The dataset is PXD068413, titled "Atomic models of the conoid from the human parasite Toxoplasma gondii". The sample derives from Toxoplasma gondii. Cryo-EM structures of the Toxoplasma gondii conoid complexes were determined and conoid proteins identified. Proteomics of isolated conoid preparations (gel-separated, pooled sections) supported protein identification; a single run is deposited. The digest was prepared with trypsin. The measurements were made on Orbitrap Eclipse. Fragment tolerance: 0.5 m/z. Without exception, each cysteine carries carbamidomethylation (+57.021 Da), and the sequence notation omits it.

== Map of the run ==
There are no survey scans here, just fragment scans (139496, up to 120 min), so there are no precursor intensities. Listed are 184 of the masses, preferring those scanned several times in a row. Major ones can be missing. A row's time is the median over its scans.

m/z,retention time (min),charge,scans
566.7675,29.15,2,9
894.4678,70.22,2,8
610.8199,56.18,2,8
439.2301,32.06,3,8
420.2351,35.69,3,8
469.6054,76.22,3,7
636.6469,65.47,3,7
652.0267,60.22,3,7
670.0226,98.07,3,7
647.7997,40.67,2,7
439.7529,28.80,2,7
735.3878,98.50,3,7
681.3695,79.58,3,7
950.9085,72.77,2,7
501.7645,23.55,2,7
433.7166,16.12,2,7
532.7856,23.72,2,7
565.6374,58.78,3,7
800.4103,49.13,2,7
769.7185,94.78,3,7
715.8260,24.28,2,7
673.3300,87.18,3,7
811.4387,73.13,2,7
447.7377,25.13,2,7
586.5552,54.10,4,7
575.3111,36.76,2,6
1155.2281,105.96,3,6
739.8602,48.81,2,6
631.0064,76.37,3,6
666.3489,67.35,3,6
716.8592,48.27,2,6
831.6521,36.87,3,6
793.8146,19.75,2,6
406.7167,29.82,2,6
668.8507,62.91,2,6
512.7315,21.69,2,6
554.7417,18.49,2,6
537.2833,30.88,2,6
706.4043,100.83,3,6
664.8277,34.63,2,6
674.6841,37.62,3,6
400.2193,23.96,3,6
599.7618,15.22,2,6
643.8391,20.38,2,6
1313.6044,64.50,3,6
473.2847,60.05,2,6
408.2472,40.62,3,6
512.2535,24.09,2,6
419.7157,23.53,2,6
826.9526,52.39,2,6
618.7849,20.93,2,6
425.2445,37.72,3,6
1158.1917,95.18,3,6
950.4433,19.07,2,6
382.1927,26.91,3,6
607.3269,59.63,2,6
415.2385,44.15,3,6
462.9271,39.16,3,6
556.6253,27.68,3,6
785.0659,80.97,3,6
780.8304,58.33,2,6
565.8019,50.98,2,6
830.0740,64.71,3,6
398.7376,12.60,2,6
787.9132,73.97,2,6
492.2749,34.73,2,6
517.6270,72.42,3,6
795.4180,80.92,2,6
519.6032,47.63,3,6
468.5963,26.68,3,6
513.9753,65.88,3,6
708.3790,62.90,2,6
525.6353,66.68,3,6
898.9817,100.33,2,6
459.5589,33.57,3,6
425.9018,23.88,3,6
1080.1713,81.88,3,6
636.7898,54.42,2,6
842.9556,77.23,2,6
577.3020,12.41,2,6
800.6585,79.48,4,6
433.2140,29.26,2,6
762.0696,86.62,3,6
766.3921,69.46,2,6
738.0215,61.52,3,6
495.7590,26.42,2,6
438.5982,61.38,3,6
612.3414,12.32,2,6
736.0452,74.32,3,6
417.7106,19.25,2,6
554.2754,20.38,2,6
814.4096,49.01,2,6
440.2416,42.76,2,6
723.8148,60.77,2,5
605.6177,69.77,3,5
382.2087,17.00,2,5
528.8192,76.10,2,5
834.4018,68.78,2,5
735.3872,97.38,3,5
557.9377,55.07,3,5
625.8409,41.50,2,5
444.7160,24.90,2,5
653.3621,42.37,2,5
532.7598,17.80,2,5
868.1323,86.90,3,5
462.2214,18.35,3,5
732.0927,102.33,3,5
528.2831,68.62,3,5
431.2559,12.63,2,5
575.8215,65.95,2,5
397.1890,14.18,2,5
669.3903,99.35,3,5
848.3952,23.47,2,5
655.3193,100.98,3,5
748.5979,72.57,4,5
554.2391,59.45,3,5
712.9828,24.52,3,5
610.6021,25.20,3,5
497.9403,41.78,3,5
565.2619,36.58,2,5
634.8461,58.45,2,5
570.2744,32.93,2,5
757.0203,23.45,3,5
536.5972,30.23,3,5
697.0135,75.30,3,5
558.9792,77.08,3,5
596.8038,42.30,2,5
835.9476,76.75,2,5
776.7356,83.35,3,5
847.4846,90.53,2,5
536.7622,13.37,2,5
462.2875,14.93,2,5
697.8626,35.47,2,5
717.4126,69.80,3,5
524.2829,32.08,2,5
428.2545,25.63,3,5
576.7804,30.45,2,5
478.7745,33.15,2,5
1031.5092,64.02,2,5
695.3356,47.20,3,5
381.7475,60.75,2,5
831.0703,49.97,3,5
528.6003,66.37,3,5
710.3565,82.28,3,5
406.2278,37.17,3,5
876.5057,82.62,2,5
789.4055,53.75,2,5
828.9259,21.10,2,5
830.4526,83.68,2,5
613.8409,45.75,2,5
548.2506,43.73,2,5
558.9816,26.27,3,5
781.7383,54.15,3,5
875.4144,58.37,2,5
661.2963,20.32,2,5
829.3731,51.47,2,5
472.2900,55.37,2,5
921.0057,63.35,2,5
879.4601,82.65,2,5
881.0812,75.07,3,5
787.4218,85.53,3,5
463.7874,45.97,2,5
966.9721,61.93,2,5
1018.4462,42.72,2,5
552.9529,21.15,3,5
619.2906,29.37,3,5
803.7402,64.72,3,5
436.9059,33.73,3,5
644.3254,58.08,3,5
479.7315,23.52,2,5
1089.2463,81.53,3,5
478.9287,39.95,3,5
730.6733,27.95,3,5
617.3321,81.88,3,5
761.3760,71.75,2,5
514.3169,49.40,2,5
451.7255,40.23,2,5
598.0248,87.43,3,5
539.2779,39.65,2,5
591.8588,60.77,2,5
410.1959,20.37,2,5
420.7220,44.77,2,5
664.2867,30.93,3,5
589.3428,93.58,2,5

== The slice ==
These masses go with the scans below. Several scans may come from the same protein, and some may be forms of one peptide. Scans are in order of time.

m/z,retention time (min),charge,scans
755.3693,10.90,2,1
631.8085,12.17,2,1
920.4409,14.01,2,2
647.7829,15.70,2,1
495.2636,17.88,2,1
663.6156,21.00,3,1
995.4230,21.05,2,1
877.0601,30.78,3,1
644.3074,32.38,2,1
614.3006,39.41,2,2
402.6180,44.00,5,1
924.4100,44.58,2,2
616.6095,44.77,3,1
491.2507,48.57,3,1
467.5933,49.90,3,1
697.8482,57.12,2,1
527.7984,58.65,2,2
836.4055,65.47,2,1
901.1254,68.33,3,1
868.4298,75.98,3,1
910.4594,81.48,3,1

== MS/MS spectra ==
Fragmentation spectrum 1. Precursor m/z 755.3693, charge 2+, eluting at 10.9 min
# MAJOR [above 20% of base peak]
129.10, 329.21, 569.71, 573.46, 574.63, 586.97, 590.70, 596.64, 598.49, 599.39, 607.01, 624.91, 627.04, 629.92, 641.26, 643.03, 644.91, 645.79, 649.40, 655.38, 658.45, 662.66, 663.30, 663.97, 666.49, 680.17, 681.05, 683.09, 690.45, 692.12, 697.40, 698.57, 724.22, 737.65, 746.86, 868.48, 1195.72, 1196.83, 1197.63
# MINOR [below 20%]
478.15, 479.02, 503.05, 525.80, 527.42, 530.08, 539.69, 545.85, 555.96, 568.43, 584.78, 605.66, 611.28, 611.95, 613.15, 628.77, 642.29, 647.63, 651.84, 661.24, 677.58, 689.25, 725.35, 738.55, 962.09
Rank 1: GEKPDDGQPEKPGR (90%)
From: Transmembrane protein (TGME49_225350, A0A125YUU5)
Interpreted peaks: y3 329.21 | b5 or b10 2+ 527.42 | y11 2+ 598.49 | y12 2+ 662.66 | y8 868.48 | y11 1195.72 | y11 isotope 1196.83

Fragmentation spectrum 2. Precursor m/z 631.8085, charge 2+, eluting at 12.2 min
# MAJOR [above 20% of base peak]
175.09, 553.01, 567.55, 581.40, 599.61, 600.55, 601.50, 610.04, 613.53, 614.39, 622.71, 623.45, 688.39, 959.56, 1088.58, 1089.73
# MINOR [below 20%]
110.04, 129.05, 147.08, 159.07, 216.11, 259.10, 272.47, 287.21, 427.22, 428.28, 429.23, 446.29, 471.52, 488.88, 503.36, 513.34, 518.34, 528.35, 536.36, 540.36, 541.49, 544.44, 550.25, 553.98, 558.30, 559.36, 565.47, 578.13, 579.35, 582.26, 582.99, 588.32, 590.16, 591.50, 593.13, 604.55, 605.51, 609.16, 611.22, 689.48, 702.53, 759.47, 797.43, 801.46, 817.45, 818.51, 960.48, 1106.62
Rank 1: TGGAGTLSGDRDR (99%)
From: Serine/threonine-protein kinase WNG2 (ROP34, A0A7J6K7I9)
Interpreted peaks: b2 159.07 | y1 175.09 | b3 216.11 | a4 259.10 | b4 287.21 | b6-H2O 427.22 | y3-H2O 428.28 | y3 446.29 | y9 2+ 488.88 | b7-H2O 540.36 | y11 2+ 553.01 | b7 558.30 | y12 2+ 581.40 | parent-H2O 2+ 622.71 | b9 702.53 | b10 817.45 | b12 1088.58 | b12 isotope 1089.73

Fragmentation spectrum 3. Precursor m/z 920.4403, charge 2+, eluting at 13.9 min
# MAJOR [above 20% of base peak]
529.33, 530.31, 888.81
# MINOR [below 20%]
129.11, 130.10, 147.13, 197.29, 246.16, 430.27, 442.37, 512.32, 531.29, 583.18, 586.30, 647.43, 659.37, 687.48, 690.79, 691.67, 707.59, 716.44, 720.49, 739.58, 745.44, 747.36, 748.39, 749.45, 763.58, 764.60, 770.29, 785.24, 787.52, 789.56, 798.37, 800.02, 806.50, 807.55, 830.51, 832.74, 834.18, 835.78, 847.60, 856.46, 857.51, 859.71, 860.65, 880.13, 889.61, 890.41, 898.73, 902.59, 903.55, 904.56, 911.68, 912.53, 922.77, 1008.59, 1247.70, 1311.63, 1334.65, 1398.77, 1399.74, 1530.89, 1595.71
Rank 1: RQETATM(ox)SSSSESPVVK (99%)
From: Uncharacterized protein (TGME49_247960, S8EVC8)
Interpreted peaks: y1 147.13 | y2 246.16 | y4 442.37 | y5-NH3 512.32 | y5 529.33 | b5 586.30 | a6 659.37 | b6 687.48 | y7 745.44 | a7 806.50 | b16 2+ 847.60 | b8-H2O 903.55 | b9 1008.59 | b12 1311.63

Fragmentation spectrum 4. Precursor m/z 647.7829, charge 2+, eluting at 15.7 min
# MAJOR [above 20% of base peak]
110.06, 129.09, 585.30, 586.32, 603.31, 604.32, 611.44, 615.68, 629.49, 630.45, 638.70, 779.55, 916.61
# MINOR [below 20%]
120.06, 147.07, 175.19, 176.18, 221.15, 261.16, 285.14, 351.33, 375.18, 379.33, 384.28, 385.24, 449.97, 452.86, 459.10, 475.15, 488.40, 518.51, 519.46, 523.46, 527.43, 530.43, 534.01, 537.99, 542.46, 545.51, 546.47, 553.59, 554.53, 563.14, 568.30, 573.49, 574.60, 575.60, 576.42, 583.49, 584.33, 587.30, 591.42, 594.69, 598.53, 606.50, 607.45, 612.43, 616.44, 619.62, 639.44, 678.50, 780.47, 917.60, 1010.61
Rank 1: no peptide assigned

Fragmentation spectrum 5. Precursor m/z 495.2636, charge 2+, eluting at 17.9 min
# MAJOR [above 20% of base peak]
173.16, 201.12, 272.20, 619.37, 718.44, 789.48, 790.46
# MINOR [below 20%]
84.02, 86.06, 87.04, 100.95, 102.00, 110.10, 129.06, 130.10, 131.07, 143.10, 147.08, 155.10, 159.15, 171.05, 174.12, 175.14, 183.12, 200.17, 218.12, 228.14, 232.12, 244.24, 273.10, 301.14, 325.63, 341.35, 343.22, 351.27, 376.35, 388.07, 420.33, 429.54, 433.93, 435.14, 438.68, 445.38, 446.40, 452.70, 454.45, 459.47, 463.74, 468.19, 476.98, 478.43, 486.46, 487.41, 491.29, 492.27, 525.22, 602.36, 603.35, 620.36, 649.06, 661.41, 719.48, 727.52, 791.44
Rank 1: TVAVQCVGR (99%)
From: Transmembrane protein (TGME49_272380, S8F4Z2)
Interpreted peaks: a2 173.16 | y1 175.14 | b2-H2O 183.12 | b2 201.12 | y2 232.12 | a3 244.24 | b3 272.20 | parent-H2O 2+ 486.46 | y4 491.29 | y4 isotope 492.27 | y5-NH3 602.36 | y5 619.37 | y5 isotope 620.36 | y6 718.44 | y6 isotope 719.48 | y7 789.48 | y7 isotope 790.46

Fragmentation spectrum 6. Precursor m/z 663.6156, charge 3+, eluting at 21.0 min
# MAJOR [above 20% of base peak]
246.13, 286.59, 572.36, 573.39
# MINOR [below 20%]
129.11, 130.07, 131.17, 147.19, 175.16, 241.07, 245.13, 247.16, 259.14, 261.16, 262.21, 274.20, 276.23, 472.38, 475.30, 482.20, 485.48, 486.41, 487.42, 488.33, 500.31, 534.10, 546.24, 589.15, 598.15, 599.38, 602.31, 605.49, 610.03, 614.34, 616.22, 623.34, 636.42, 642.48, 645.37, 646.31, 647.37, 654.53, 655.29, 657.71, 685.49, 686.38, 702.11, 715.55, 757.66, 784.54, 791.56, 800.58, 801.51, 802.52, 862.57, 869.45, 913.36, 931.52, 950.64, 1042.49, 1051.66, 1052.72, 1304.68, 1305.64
Rank 1: ENKDEGEEEEDIPNDAR (99%)
From: High mobility group protein b1, putative (TGME49_247020, A0A125YL38)
Interpreted peaks: y1 175.16 | y2 246.13 | y5 2+ 286.59 | y4 475.30 | y5 572.36 | y5 isotope 573.39 | b5-NH3 599.38 | b5 616.22 | a6 645.37 | b6-H2O 655.29 | y6 685.49 | b7-H2O 784.54 | y7 800.58 | b8 931.52 | b9-H2O 1042.49 | b11 1304.68 | b11 isotope 1305.64

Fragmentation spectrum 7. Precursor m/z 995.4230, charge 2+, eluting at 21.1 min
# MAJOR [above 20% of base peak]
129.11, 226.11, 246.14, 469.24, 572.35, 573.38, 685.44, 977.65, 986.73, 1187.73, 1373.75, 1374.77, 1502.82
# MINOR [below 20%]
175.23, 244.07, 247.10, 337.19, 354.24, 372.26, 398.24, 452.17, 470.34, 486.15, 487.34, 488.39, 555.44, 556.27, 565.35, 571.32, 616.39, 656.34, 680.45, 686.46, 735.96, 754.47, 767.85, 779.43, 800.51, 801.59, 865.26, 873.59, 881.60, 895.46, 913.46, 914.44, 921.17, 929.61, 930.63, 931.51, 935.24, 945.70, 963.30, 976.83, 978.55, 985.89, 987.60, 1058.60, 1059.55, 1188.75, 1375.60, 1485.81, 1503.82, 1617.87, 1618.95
Rank 1: ENKDEGEEEEDIPNDAR at M+1 (99%)
From: High mobility group protein b1, putative (TGME49_247020, A0A125YL38)
Interpreted peaks: y1 175.23 | b2-H2O 226.11 | b2 244.07 | y2 246.14 | b3-H2O 354.24 | b3 372.26 | b4-H2O 469.24 | b4 487.34 | y5-NH3 555.44 | y5-NH3 isotope 556.27 | y5 572.35 | y5 isotope 573.38 | b5 616.39 | b6-NH3 656.34 | y6 685.44 | y6 isotope 686.46 | y7 800.51 | y7 isotope 801.59 | y15 2+ 873.59 | b8-H2O 913.46 | y8 929.61 | b8 931.51 | parent-H2O 2+ 985.89 | y9 1058.60 | y9 isotope 1059.55 | y10 1187.73 | y10 isotope 1188.75 | y12 1373.75 | y12 isotope 1374.77 | y13-NH3 1485.81 | y13 1502.82 | y13 isotope 1503.82 | y14 1617.87 | y14 isotope 1618.95

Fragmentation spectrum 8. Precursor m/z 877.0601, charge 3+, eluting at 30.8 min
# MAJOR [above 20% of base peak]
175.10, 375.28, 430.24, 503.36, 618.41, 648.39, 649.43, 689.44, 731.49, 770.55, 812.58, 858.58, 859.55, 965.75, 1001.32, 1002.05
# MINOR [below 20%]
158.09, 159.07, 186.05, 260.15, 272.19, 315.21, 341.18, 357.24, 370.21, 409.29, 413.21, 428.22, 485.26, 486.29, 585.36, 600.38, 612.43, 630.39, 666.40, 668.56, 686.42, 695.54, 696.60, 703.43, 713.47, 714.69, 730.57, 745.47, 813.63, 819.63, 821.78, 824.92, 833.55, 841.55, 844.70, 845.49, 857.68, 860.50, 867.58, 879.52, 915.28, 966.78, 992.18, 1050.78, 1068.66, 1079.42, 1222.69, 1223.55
Rank 1: NAGDDGVATDATEQTDSSLDKEHPR (99%)
From: Transmembrane protein (TGME49_272380, S8F4Z2)
Interpreted peaks: a2 or y1-NH3 158.09 | y1 175.10 | b2 186.05 | y2 272.19 | b4-NH3 341.18 | y3 409.29 | b13-H2O 2+ 600.38 | y5-H2O 648.39 | y5-H2O isotope 649.43 | y5 666.40 | y14 2+ 821.78 | b17 2+ 824.92 | y15 2+ 857.68 | b18-H2O 2+ 859.55 | y16 2+ 915.28 | y17 2+ 965.75 | y18 2+ 1001.32 | y19 2+ 1050.78 | y9 1068.66 | y20 2+ 1079.42 | y23 2+ 1222.69

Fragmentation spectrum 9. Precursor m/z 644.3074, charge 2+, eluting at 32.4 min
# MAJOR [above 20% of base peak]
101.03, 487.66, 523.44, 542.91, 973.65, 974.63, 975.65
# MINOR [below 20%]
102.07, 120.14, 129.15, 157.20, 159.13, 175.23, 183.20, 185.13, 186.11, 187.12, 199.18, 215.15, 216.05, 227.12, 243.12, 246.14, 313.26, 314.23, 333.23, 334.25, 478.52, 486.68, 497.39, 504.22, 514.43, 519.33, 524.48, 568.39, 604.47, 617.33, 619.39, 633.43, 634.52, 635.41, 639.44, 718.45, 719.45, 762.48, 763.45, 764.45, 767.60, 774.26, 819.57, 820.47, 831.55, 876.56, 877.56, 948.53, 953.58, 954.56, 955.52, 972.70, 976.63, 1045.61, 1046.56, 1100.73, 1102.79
Rank 1: ELPETVDEEAR (99%)
From: Serine/threonine-protein kinase WNG2 (ROP34, A0A7J6K7I9)
Interpreted peaks: y1-H2O 157.20 | y1 175.23 | a2 215.15 | b2 243.12 | y2 246.14 | y4 504.22 | y9 2+ 523.44 | y5 619.39 | y6 718.45 | y7 819.57 | y7 isotope 820.47 | y8 948.53 | y9 1045.61 | y9 isotope 1046.56

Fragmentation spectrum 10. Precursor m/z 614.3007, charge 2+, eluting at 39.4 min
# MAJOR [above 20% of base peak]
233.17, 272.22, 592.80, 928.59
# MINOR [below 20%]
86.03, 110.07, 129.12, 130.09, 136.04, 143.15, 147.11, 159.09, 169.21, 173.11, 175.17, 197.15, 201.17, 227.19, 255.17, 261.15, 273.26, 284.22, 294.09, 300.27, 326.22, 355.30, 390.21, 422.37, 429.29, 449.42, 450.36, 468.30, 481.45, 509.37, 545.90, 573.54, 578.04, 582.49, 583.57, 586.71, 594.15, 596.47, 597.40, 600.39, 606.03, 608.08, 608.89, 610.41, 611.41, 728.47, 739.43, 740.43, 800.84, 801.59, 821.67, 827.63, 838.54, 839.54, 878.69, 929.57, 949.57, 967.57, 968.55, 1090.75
Rank 1: M(ox)LEVETSQFK (99%)
From: Uncharacterized protein (TGME49_247960, S8EVC8)
Interpreted peaks: y1-H2O 129.12 | y1 147.11 | a2 233.17 | b2 261.15 | b3 390.21 | y3 422.37 | y4 509.37 | b5-H2O 600.39 | y5 610.41 | y5 isotope 611.41 | y6 739.43 | y6 isotope 740.43 | y7 838.54 | y7 isotope 839.54 | y8-H2O 949.57 | y8 967.57 | y8 isotope 968.55

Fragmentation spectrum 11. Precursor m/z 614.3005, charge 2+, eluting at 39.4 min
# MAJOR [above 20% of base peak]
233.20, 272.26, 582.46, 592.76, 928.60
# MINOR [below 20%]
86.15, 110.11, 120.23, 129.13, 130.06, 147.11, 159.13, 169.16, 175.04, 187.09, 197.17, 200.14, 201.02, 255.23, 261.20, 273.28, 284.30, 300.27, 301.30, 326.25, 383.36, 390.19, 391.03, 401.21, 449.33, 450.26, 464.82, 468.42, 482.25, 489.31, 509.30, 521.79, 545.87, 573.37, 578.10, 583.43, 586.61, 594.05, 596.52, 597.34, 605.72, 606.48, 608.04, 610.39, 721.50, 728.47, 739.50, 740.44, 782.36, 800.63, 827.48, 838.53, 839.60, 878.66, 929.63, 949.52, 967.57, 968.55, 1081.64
The same precursor as scan 10 and at about the same time. The peaks in common include that scan's b2, b3, y1, y4, y5, y6, y7 and y8.
Rank 1: M(ox)LEVETSQFK (99%)
From: Uncharacterized protein (TGME49_247960, S8EVC8)
Interpreted peaks: immonium L/I 86.15 | y1-H2O 129.13 | y1 147.11 | a2 233.20 | b2 261.20 | b3 390.19 | b4 489.31 | y4 509.30 | y5 610.39 | y6-H2O 721.50 | y6 739.50 | y6 isotope 740.44 | y7 838.53 | y7 isotope 839.60 | y8-H2O 949.52 | y8 967.57 | y8 isotope 968.55 | b9 1081.64

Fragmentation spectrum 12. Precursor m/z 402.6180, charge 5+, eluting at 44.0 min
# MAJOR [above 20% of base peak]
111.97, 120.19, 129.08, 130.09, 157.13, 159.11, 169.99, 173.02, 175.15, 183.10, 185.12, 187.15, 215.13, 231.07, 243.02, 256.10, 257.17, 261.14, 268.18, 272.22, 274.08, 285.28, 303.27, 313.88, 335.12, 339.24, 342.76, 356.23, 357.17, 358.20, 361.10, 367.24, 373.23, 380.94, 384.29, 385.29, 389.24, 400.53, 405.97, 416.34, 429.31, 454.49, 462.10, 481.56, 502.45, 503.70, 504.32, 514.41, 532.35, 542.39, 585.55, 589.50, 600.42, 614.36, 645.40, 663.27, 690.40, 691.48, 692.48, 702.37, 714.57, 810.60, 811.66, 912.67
Rank 1: SDALGCSPSARPPLSLKPR (99%)
From: non-specific serine/threonine protein kinase (TGME49_250680, S8GA33)
Interpreted peaks: y1-H2O 157.13 | y1 175.15 | b2-H2O 185.12 | b3-H2O 256.10 | y2 272.22 | b3 274.08 | y3 400.53 | y9 2+ 532.35 | y5 600.42 | y7 810.60 | y7 isotope 811.66

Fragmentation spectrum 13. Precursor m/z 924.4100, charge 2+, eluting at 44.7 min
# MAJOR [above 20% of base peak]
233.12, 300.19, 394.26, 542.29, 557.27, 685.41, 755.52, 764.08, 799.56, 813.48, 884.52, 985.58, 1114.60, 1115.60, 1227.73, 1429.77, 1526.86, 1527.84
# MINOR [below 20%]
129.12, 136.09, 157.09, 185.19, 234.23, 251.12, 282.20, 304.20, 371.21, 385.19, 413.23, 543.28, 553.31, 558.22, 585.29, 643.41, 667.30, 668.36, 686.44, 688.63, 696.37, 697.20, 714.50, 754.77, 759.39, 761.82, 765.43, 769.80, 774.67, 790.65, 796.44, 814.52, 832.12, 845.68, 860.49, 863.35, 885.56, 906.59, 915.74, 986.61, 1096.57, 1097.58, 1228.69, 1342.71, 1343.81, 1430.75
Rank 1: YSAPSDLETAQQYCSK (99%)
From: Uncharacterized protein (TGME49_247960, S8EVC8)
Interpreted peaks: y1-H2O 129.12 | b2-H2O 233.12 | y2 234.23 | b2 251.12 | b3-H2O 304.20 | y3 394.26 | y4 557.27 | y4 isotope 558.22 | y5-H2O 667.30 | y5-NH3 668.36 | y5 685.41 | y5 isotope 686.44 | y13 2+ 764.08 | y14-H2O 2+ 790.65 | y6-NH3 796.44 | y14 2+ 799.56 | y6 813.48 | y6 isotope 814.52 | b8 863.35 | y7 884.52 | y7 isotope 885.56 | parent-H2O 2+ 915.74 | y8 985.58 | y8 isotope 986.61 | y9-H2O 1096.57 | y9-NH3 1097.58 | y9 1114.60 | y9 isotope 1115.60 | y10 1227.73 | y10 isotope 1228.69 | y11 1342.71 | y11 isotope 1343.81 | y12 1429.77 | y12 isotope 1430.75 | y13 1526.86 | y13 isotope 1527.84

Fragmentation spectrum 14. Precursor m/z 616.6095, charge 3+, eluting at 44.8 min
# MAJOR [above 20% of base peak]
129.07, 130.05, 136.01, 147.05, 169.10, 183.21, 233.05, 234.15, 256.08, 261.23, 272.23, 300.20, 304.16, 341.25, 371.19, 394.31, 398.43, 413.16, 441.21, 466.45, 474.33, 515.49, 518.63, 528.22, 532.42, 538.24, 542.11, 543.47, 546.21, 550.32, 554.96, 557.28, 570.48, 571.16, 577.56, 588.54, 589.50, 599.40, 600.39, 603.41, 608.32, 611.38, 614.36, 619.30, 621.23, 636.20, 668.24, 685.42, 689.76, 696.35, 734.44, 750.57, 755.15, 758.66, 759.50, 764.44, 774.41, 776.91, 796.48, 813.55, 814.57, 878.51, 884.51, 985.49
The same neutral mass as scan 13, in a different charge state and at about the same time. The peaks in common include that scan's y3, y4, y5, y6, y7 and y8.
Rank 1: YSAPSDLETAQQYCSK (99%)
From: Uncharacterized protein (TGME49_247960, S8EVC8)
Interpreted peaks: immonium Y 136.01 | y1 147.05 | y3 394.31 | b10 2+ 518.63 | y4 557.28 | y10 2+ 614.36 | b6 621.23 | y5 685.42 | b7 734.44 | y6 813.55 | y7 884.51 | y8 985.49

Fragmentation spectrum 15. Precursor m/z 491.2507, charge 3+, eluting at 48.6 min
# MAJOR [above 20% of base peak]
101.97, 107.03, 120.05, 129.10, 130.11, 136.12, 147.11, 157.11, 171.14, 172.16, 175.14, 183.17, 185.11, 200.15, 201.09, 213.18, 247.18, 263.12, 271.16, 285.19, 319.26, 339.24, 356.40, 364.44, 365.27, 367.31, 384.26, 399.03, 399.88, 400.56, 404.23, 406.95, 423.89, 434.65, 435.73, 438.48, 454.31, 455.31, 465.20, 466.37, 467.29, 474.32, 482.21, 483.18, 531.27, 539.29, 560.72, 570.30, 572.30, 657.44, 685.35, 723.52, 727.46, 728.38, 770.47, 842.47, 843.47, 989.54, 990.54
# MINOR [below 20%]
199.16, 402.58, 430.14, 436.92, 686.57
Rank 1: VGNLVFDPVCSHK (99%)
From: Transmembrane protein (TGME49_272380, S8F4Z2)
Interpreted peaks: immonium F 120.05 | a2 or y1-H2O 129.10 | y1 147.11 | b2 157.11 | b3 271.16 | y6 2+ 364.44 | b4-NH3 367.31 | b4 384.26 | b5-NH3 466.37 | b5 483.18 | y4 531.27 | y6 727.46 | b8 or y7 842.47 | y8 989.54 | y8 isotope 990.54

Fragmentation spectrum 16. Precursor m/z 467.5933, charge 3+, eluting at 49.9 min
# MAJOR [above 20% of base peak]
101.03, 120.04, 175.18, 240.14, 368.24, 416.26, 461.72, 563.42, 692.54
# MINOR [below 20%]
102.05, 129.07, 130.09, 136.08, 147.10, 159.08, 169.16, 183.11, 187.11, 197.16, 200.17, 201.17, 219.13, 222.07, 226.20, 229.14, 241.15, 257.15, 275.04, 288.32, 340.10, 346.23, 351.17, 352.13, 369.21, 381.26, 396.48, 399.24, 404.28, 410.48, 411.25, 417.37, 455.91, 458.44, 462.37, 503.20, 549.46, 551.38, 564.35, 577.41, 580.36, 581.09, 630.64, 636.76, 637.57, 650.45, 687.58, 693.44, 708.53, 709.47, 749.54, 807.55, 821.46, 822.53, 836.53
Rank 1: QLRPVDEFQLR (99%)
From: Serine/threonine-protein kinase WNG2 (ROP34, A0A7J6K7I9)
Interpreted peaks: a1 101.03 | immonium F 120.04 | y1 175.18 | y2 288.32 | b3-NH3 381.26 | y6 2+ 404.28 | y3 416.26 | y3 isotope 417.37 | parent-H2O 3+ 461.72 | y4 563.42 | y4 isotope 564.35 | y9 2+ 580.36 | y5 692.54 | y5 isotope 693.44 | b6 709.47 | y6 807.55

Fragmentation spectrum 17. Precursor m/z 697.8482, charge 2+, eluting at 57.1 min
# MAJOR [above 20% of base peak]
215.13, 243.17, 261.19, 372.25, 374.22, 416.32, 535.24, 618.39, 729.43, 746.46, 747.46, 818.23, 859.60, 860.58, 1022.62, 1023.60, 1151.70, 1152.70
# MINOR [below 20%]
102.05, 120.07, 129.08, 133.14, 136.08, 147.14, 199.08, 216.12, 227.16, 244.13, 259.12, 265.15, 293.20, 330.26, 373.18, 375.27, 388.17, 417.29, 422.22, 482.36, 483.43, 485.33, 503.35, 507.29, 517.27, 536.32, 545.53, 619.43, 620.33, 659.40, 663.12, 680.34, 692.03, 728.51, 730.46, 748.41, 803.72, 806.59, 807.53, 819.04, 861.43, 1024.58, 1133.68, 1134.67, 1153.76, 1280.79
Rank 1: no peptide assigned

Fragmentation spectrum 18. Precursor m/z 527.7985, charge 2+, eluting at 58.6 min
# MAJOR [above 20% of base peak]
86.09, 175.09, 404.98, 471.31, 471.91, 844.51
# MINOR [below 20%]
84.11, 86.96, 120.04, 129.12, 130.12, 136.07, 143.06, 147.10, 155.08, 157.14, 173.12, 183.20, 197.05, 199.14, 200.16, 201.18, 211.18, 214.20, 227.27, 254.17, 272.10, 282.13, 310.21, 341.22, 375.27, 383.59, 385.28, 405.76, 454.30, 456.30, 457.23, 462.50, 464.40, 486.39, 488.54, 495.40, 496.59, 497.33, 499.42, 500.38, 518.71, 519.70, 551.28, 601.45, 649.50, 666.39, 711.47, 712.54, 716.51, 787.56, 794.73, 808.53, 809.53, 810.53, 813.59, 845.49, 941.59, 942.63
Rank 1: LPGADLLAER (99%)
From: Serine/threonine-protein kinase WNG2 (ROP34, A0A7J6K7I9)
Interpreted peaks: y1-H2O 157.14 | y1 175.09 | a2 183.20 | b2 211.18 | y3 375.27 | y7-H2O 2+ 385.28 | b5 454.30 | y9 2+ or y4-NH3 471.31 | parent-H2O 2+ 518.71 | y5 601.45 | y6 716.51 | y7 787.56 | y8 844.51 | y8 isotope 845.49 | y9 941.59 | y9 isotope 942.63

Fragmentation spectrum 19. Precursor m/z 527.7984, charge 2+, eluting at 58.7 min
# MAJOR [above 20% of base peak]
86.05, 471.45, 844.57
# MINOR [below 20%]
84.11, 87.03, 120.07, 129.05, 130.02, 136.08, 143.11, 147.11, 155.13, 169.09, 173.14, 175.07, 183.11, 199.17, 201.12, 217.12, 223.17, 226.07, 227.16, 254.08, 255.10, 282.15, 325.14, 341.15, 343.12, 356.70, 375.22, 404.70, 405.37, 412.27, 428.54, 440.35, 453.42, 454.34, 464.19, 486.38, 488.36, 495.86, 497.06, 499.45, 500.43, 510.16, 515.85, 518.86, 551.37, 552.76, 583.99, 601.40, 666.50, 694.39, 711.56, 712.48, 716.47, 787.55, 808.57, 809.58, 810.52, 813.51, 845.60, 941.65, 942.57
The same precursor as scan 18 and at about the same time. Shared peaks include scan 18's b5, y1, y3, y5, y6, y7, y8 and y9.
Rank 1: LPGADLLAER (99%)
From: Serine/threonine-protein kinase WNG2 (ROP34, A0A7J6K7I9)
Interpreted peaks: y1 175.07 | y3 375.22 | b5 454.34 | y9 2+ 471.45 | y4 488.36 | parent-H2O 2+ 518.86 | y5 601.40 | y6 716.47 | y7 787.55 | y8 844.57 | y8 isotope 845.60 | y9 941.65 | y9 isotope 942.57

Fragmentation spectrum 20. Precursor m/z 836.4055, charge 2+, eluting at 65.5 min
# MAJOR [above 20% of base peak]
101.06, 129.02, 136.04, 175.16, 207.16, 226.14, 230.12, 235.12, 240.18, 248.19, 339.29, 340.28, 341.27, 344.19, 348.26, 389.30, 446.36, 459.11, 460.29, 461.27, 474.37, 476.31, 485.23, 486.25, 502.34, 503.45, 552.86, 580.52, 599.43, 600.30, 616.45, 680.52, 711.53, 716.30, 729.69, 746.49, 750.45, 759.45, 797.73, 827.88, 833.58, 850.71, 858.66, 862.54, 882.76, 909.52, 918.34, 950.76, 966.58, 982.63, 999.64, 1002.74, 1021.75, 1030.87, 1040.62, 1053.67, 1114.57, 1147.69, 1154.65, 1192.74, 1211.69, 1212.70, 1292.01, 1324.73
Rank 1: SFLIGTSGYM(ox)PPETR (99%)
From: Serine/threonine-protein kinase WNG2 (ROP34, A0A7J6K7I9)
Interpreted peaks: immonium Y 136.04 | y1 175.16 | a2 207.16 | b2 235.12 | b3 348.26 | y7-H2O 2+ 446.36 | y4 502.34 | y5 599.43 | y5 isotope 600.30 | y6 746.49 | y7 909.52 | y8 966.58 | y9 1053.67 | y10 1154.65 | y11 1211.69 | y11 isotope 1212.70 | y12 1324.73

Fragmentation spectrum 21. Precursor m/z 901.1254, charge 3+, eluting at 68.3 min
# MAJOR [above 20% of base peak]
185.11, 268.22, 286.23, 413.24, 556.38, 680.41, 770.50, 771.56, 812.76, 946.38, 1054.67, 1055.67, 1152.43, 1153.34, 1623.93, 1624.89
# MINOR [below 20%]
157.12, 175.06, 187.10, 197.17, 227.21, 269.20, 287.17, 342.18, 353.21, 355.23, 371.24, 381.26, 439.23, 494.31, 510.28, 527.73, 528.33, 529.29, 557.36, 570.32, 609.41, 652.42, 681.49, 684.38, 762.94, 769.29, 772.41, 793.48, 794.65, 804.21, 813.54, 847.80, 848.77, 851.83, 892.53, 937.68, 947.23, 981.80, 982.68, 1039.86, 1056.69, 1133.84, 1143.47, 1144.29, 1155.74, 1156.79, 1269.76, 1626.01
Rank 1: ALTLPEDAPVAPEQNTPSVSQPHFR (99%)
From: Transmembrane protein (TGME49_272380, S8F4Z2)
Interpreted peaks: y1-H2O or a2 157.12 | y1 175.06 | b2 185.11 | b3-H2O 268.22 | b3 286.23 | b4-H2O 381.26 | y4 556.38 | y4 isotope 557.36 | y5 684.38 | y6 771.56 | y6 isotope 772.41 | b8-H2O 793.48 | y14 2+ 812.76 | y17 2+ 946.38 | y18 2+ 981.80 | y9 1054.67 | y9 isotope 1055.67 | y21 2+ 1152.43 | y10 1155.74 | y10 isotope 1156.79 | y11 1269.76 | y14 1623.93 | y14 isotope 1624.89

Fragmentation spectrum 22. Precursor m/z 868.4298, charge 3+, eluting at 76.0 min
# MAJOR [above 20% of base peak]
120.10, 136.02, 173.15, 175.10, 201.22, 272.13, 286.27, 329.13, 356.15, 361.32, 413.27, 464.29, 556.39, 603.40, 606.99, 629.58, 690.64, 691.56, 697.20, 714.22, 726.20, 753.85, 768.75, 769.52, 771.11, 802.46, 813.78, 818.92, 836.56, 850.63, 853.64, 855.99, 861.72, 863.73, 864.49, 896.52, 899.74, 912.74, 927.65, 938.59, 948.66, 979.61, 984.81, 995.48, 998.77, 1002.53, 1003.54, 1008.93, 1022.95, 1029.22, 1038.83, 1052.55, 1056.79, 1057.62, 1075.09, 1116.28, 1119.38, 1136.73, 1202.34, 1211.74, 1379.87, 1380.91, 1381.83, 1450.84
Rank 1: TGLGYGSGGGATSSAPAGTDLKEFFVR (99%)
From: Uncharacterized protein (TGME49_299670, S8GAZ0)
Interpreted peaks: immonium F 120.10 | immonium Y 136.02 | y1 175.10 | b3 272.13 | b4 329.13 | y6 2+ 413.27 | a5 464.29 | y12 2+ 690.64 | b17 2+ or y5 697.20 | y13 2+ 726.20 | y14 2+ 769.52 | y16 2+ 863.73 | y18 2+ 927.65 | y7 938.59 | b12 979.61 | y20 2+ 984.81 | y22 2+ 1056.79 | y9-H2O 1136.73 | y10 1211.74 | y12 1379.87 | y12 isotope 1380.91 | y13 1450.84

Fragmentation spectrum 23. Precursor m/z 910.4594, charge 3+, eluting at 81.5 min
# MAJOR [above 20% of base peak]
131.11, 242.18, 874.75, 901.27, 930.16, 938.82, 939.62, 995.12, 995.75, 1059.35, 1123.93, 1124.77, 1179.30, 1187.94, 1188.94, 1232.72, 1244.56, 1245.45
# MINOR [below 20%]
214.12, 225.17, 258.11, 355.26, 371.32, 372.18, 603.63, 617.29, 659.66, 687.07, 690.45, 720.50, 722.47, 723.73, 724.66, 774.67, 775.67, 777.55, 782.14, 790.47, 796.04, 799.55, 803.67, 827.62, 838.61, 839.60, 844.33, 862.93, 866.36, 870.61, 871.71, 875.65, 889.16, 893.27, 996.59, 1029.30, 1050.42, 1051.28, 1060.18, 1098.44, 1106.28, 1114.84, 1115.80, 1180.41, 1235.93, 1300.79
Rank 1: unassigned

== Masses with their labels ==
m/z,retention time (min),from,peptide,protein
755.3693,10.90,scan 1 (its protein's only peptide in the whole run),GEKPDDGQPEKPGR,Transmembrane protein (A0A125YUU5) (rests on one peptide)
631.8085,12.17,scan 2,TGGAGTLSGDRDR,ROP34
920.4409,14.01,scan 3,RQETATM(ox)SSSSESPVVK,Uncharacterized protein (S8EVC8)
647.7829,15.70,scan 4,no label,-
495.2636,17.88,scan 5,TVAVQCVGR,Transmembrane protein (S8F4Z2)
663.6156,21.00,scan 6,ENKDEGEEEEDIPNDAR,"High mobility group protein b1, putative (A0A125YL38)"
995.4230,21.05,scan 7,ENKDEGEEEEDIPNDAR at M+1,"High mobility group protein b1, putative (A0A125YL38)"
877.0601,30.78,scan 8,NAGDDGVATDATEQTDSSLDKEHPR,Transmembrane protein (S8F4Z2)
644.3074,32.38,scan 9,ELPETVDEEAR,ROP34
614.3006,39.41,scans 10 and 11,M(ox)LEVETSQFK,Uncharacterized protein (S8EVC8)
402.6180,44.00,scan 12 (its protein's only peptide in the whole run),SDALGCSPSARPPLSLKPR,non-specific serine/threonine protein kinase (S8GA33) (rests on one peptide)
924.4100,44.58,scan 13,YSAPSDLETAQQYCSK,Uncharacterized protein (S8EVC8)
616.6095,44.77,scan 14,YSAPSDLETAQQYCSK,Uncharacterized protein (S8EVC8)
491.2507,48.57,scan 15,VGNLVFDPVCSHK,Transmembrane protein (S8F4Z2)
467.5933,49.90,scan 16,QLRPVDEFQLR,ROP34
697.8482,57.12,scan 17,no label,-
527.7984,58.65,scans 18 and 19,LPGADLLAER,ROP34
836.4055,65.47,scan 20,SFLIGTSGYM(ox)PPETR,ROP34
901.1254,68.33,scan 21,ALTLPEDAPVAPEQNTPSVSQPHFR,Transmembrane protein (S8F4Z2)
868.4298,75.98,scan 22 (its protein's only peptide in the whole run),TGLGYGSGGGATSSAPAGTDLKEFFVR,Uncharacterized protein (S8GAZ0) (rests on one peptide)
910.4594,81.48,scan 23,no label,-

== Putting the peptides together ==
- Scans 2, 9, 16, 18, 19 and 20: 5 peptides of Serine/threonine-protein kinase WNG2 (ROP34, A0A7J6K7I9). These scans cover residues 127-137, 241-251, 307-321, 415-424 and 457-469 of its 553 residues.
- Scans 3, 10, 11, 13 and 14: 3 peptides of Uncharacterized protein (TGME49_247960, S8EVC8). These scans cover residues 108-124, 163-172 and 264-279 of its 351 residues.
- Scans 5, 8, 15 and 21: 4 peptides of Transmembrane protein (TGME49_272380, S8F4Z2). These scans cover residues 205-242, 441-465 and 477-485 of its 581 residues.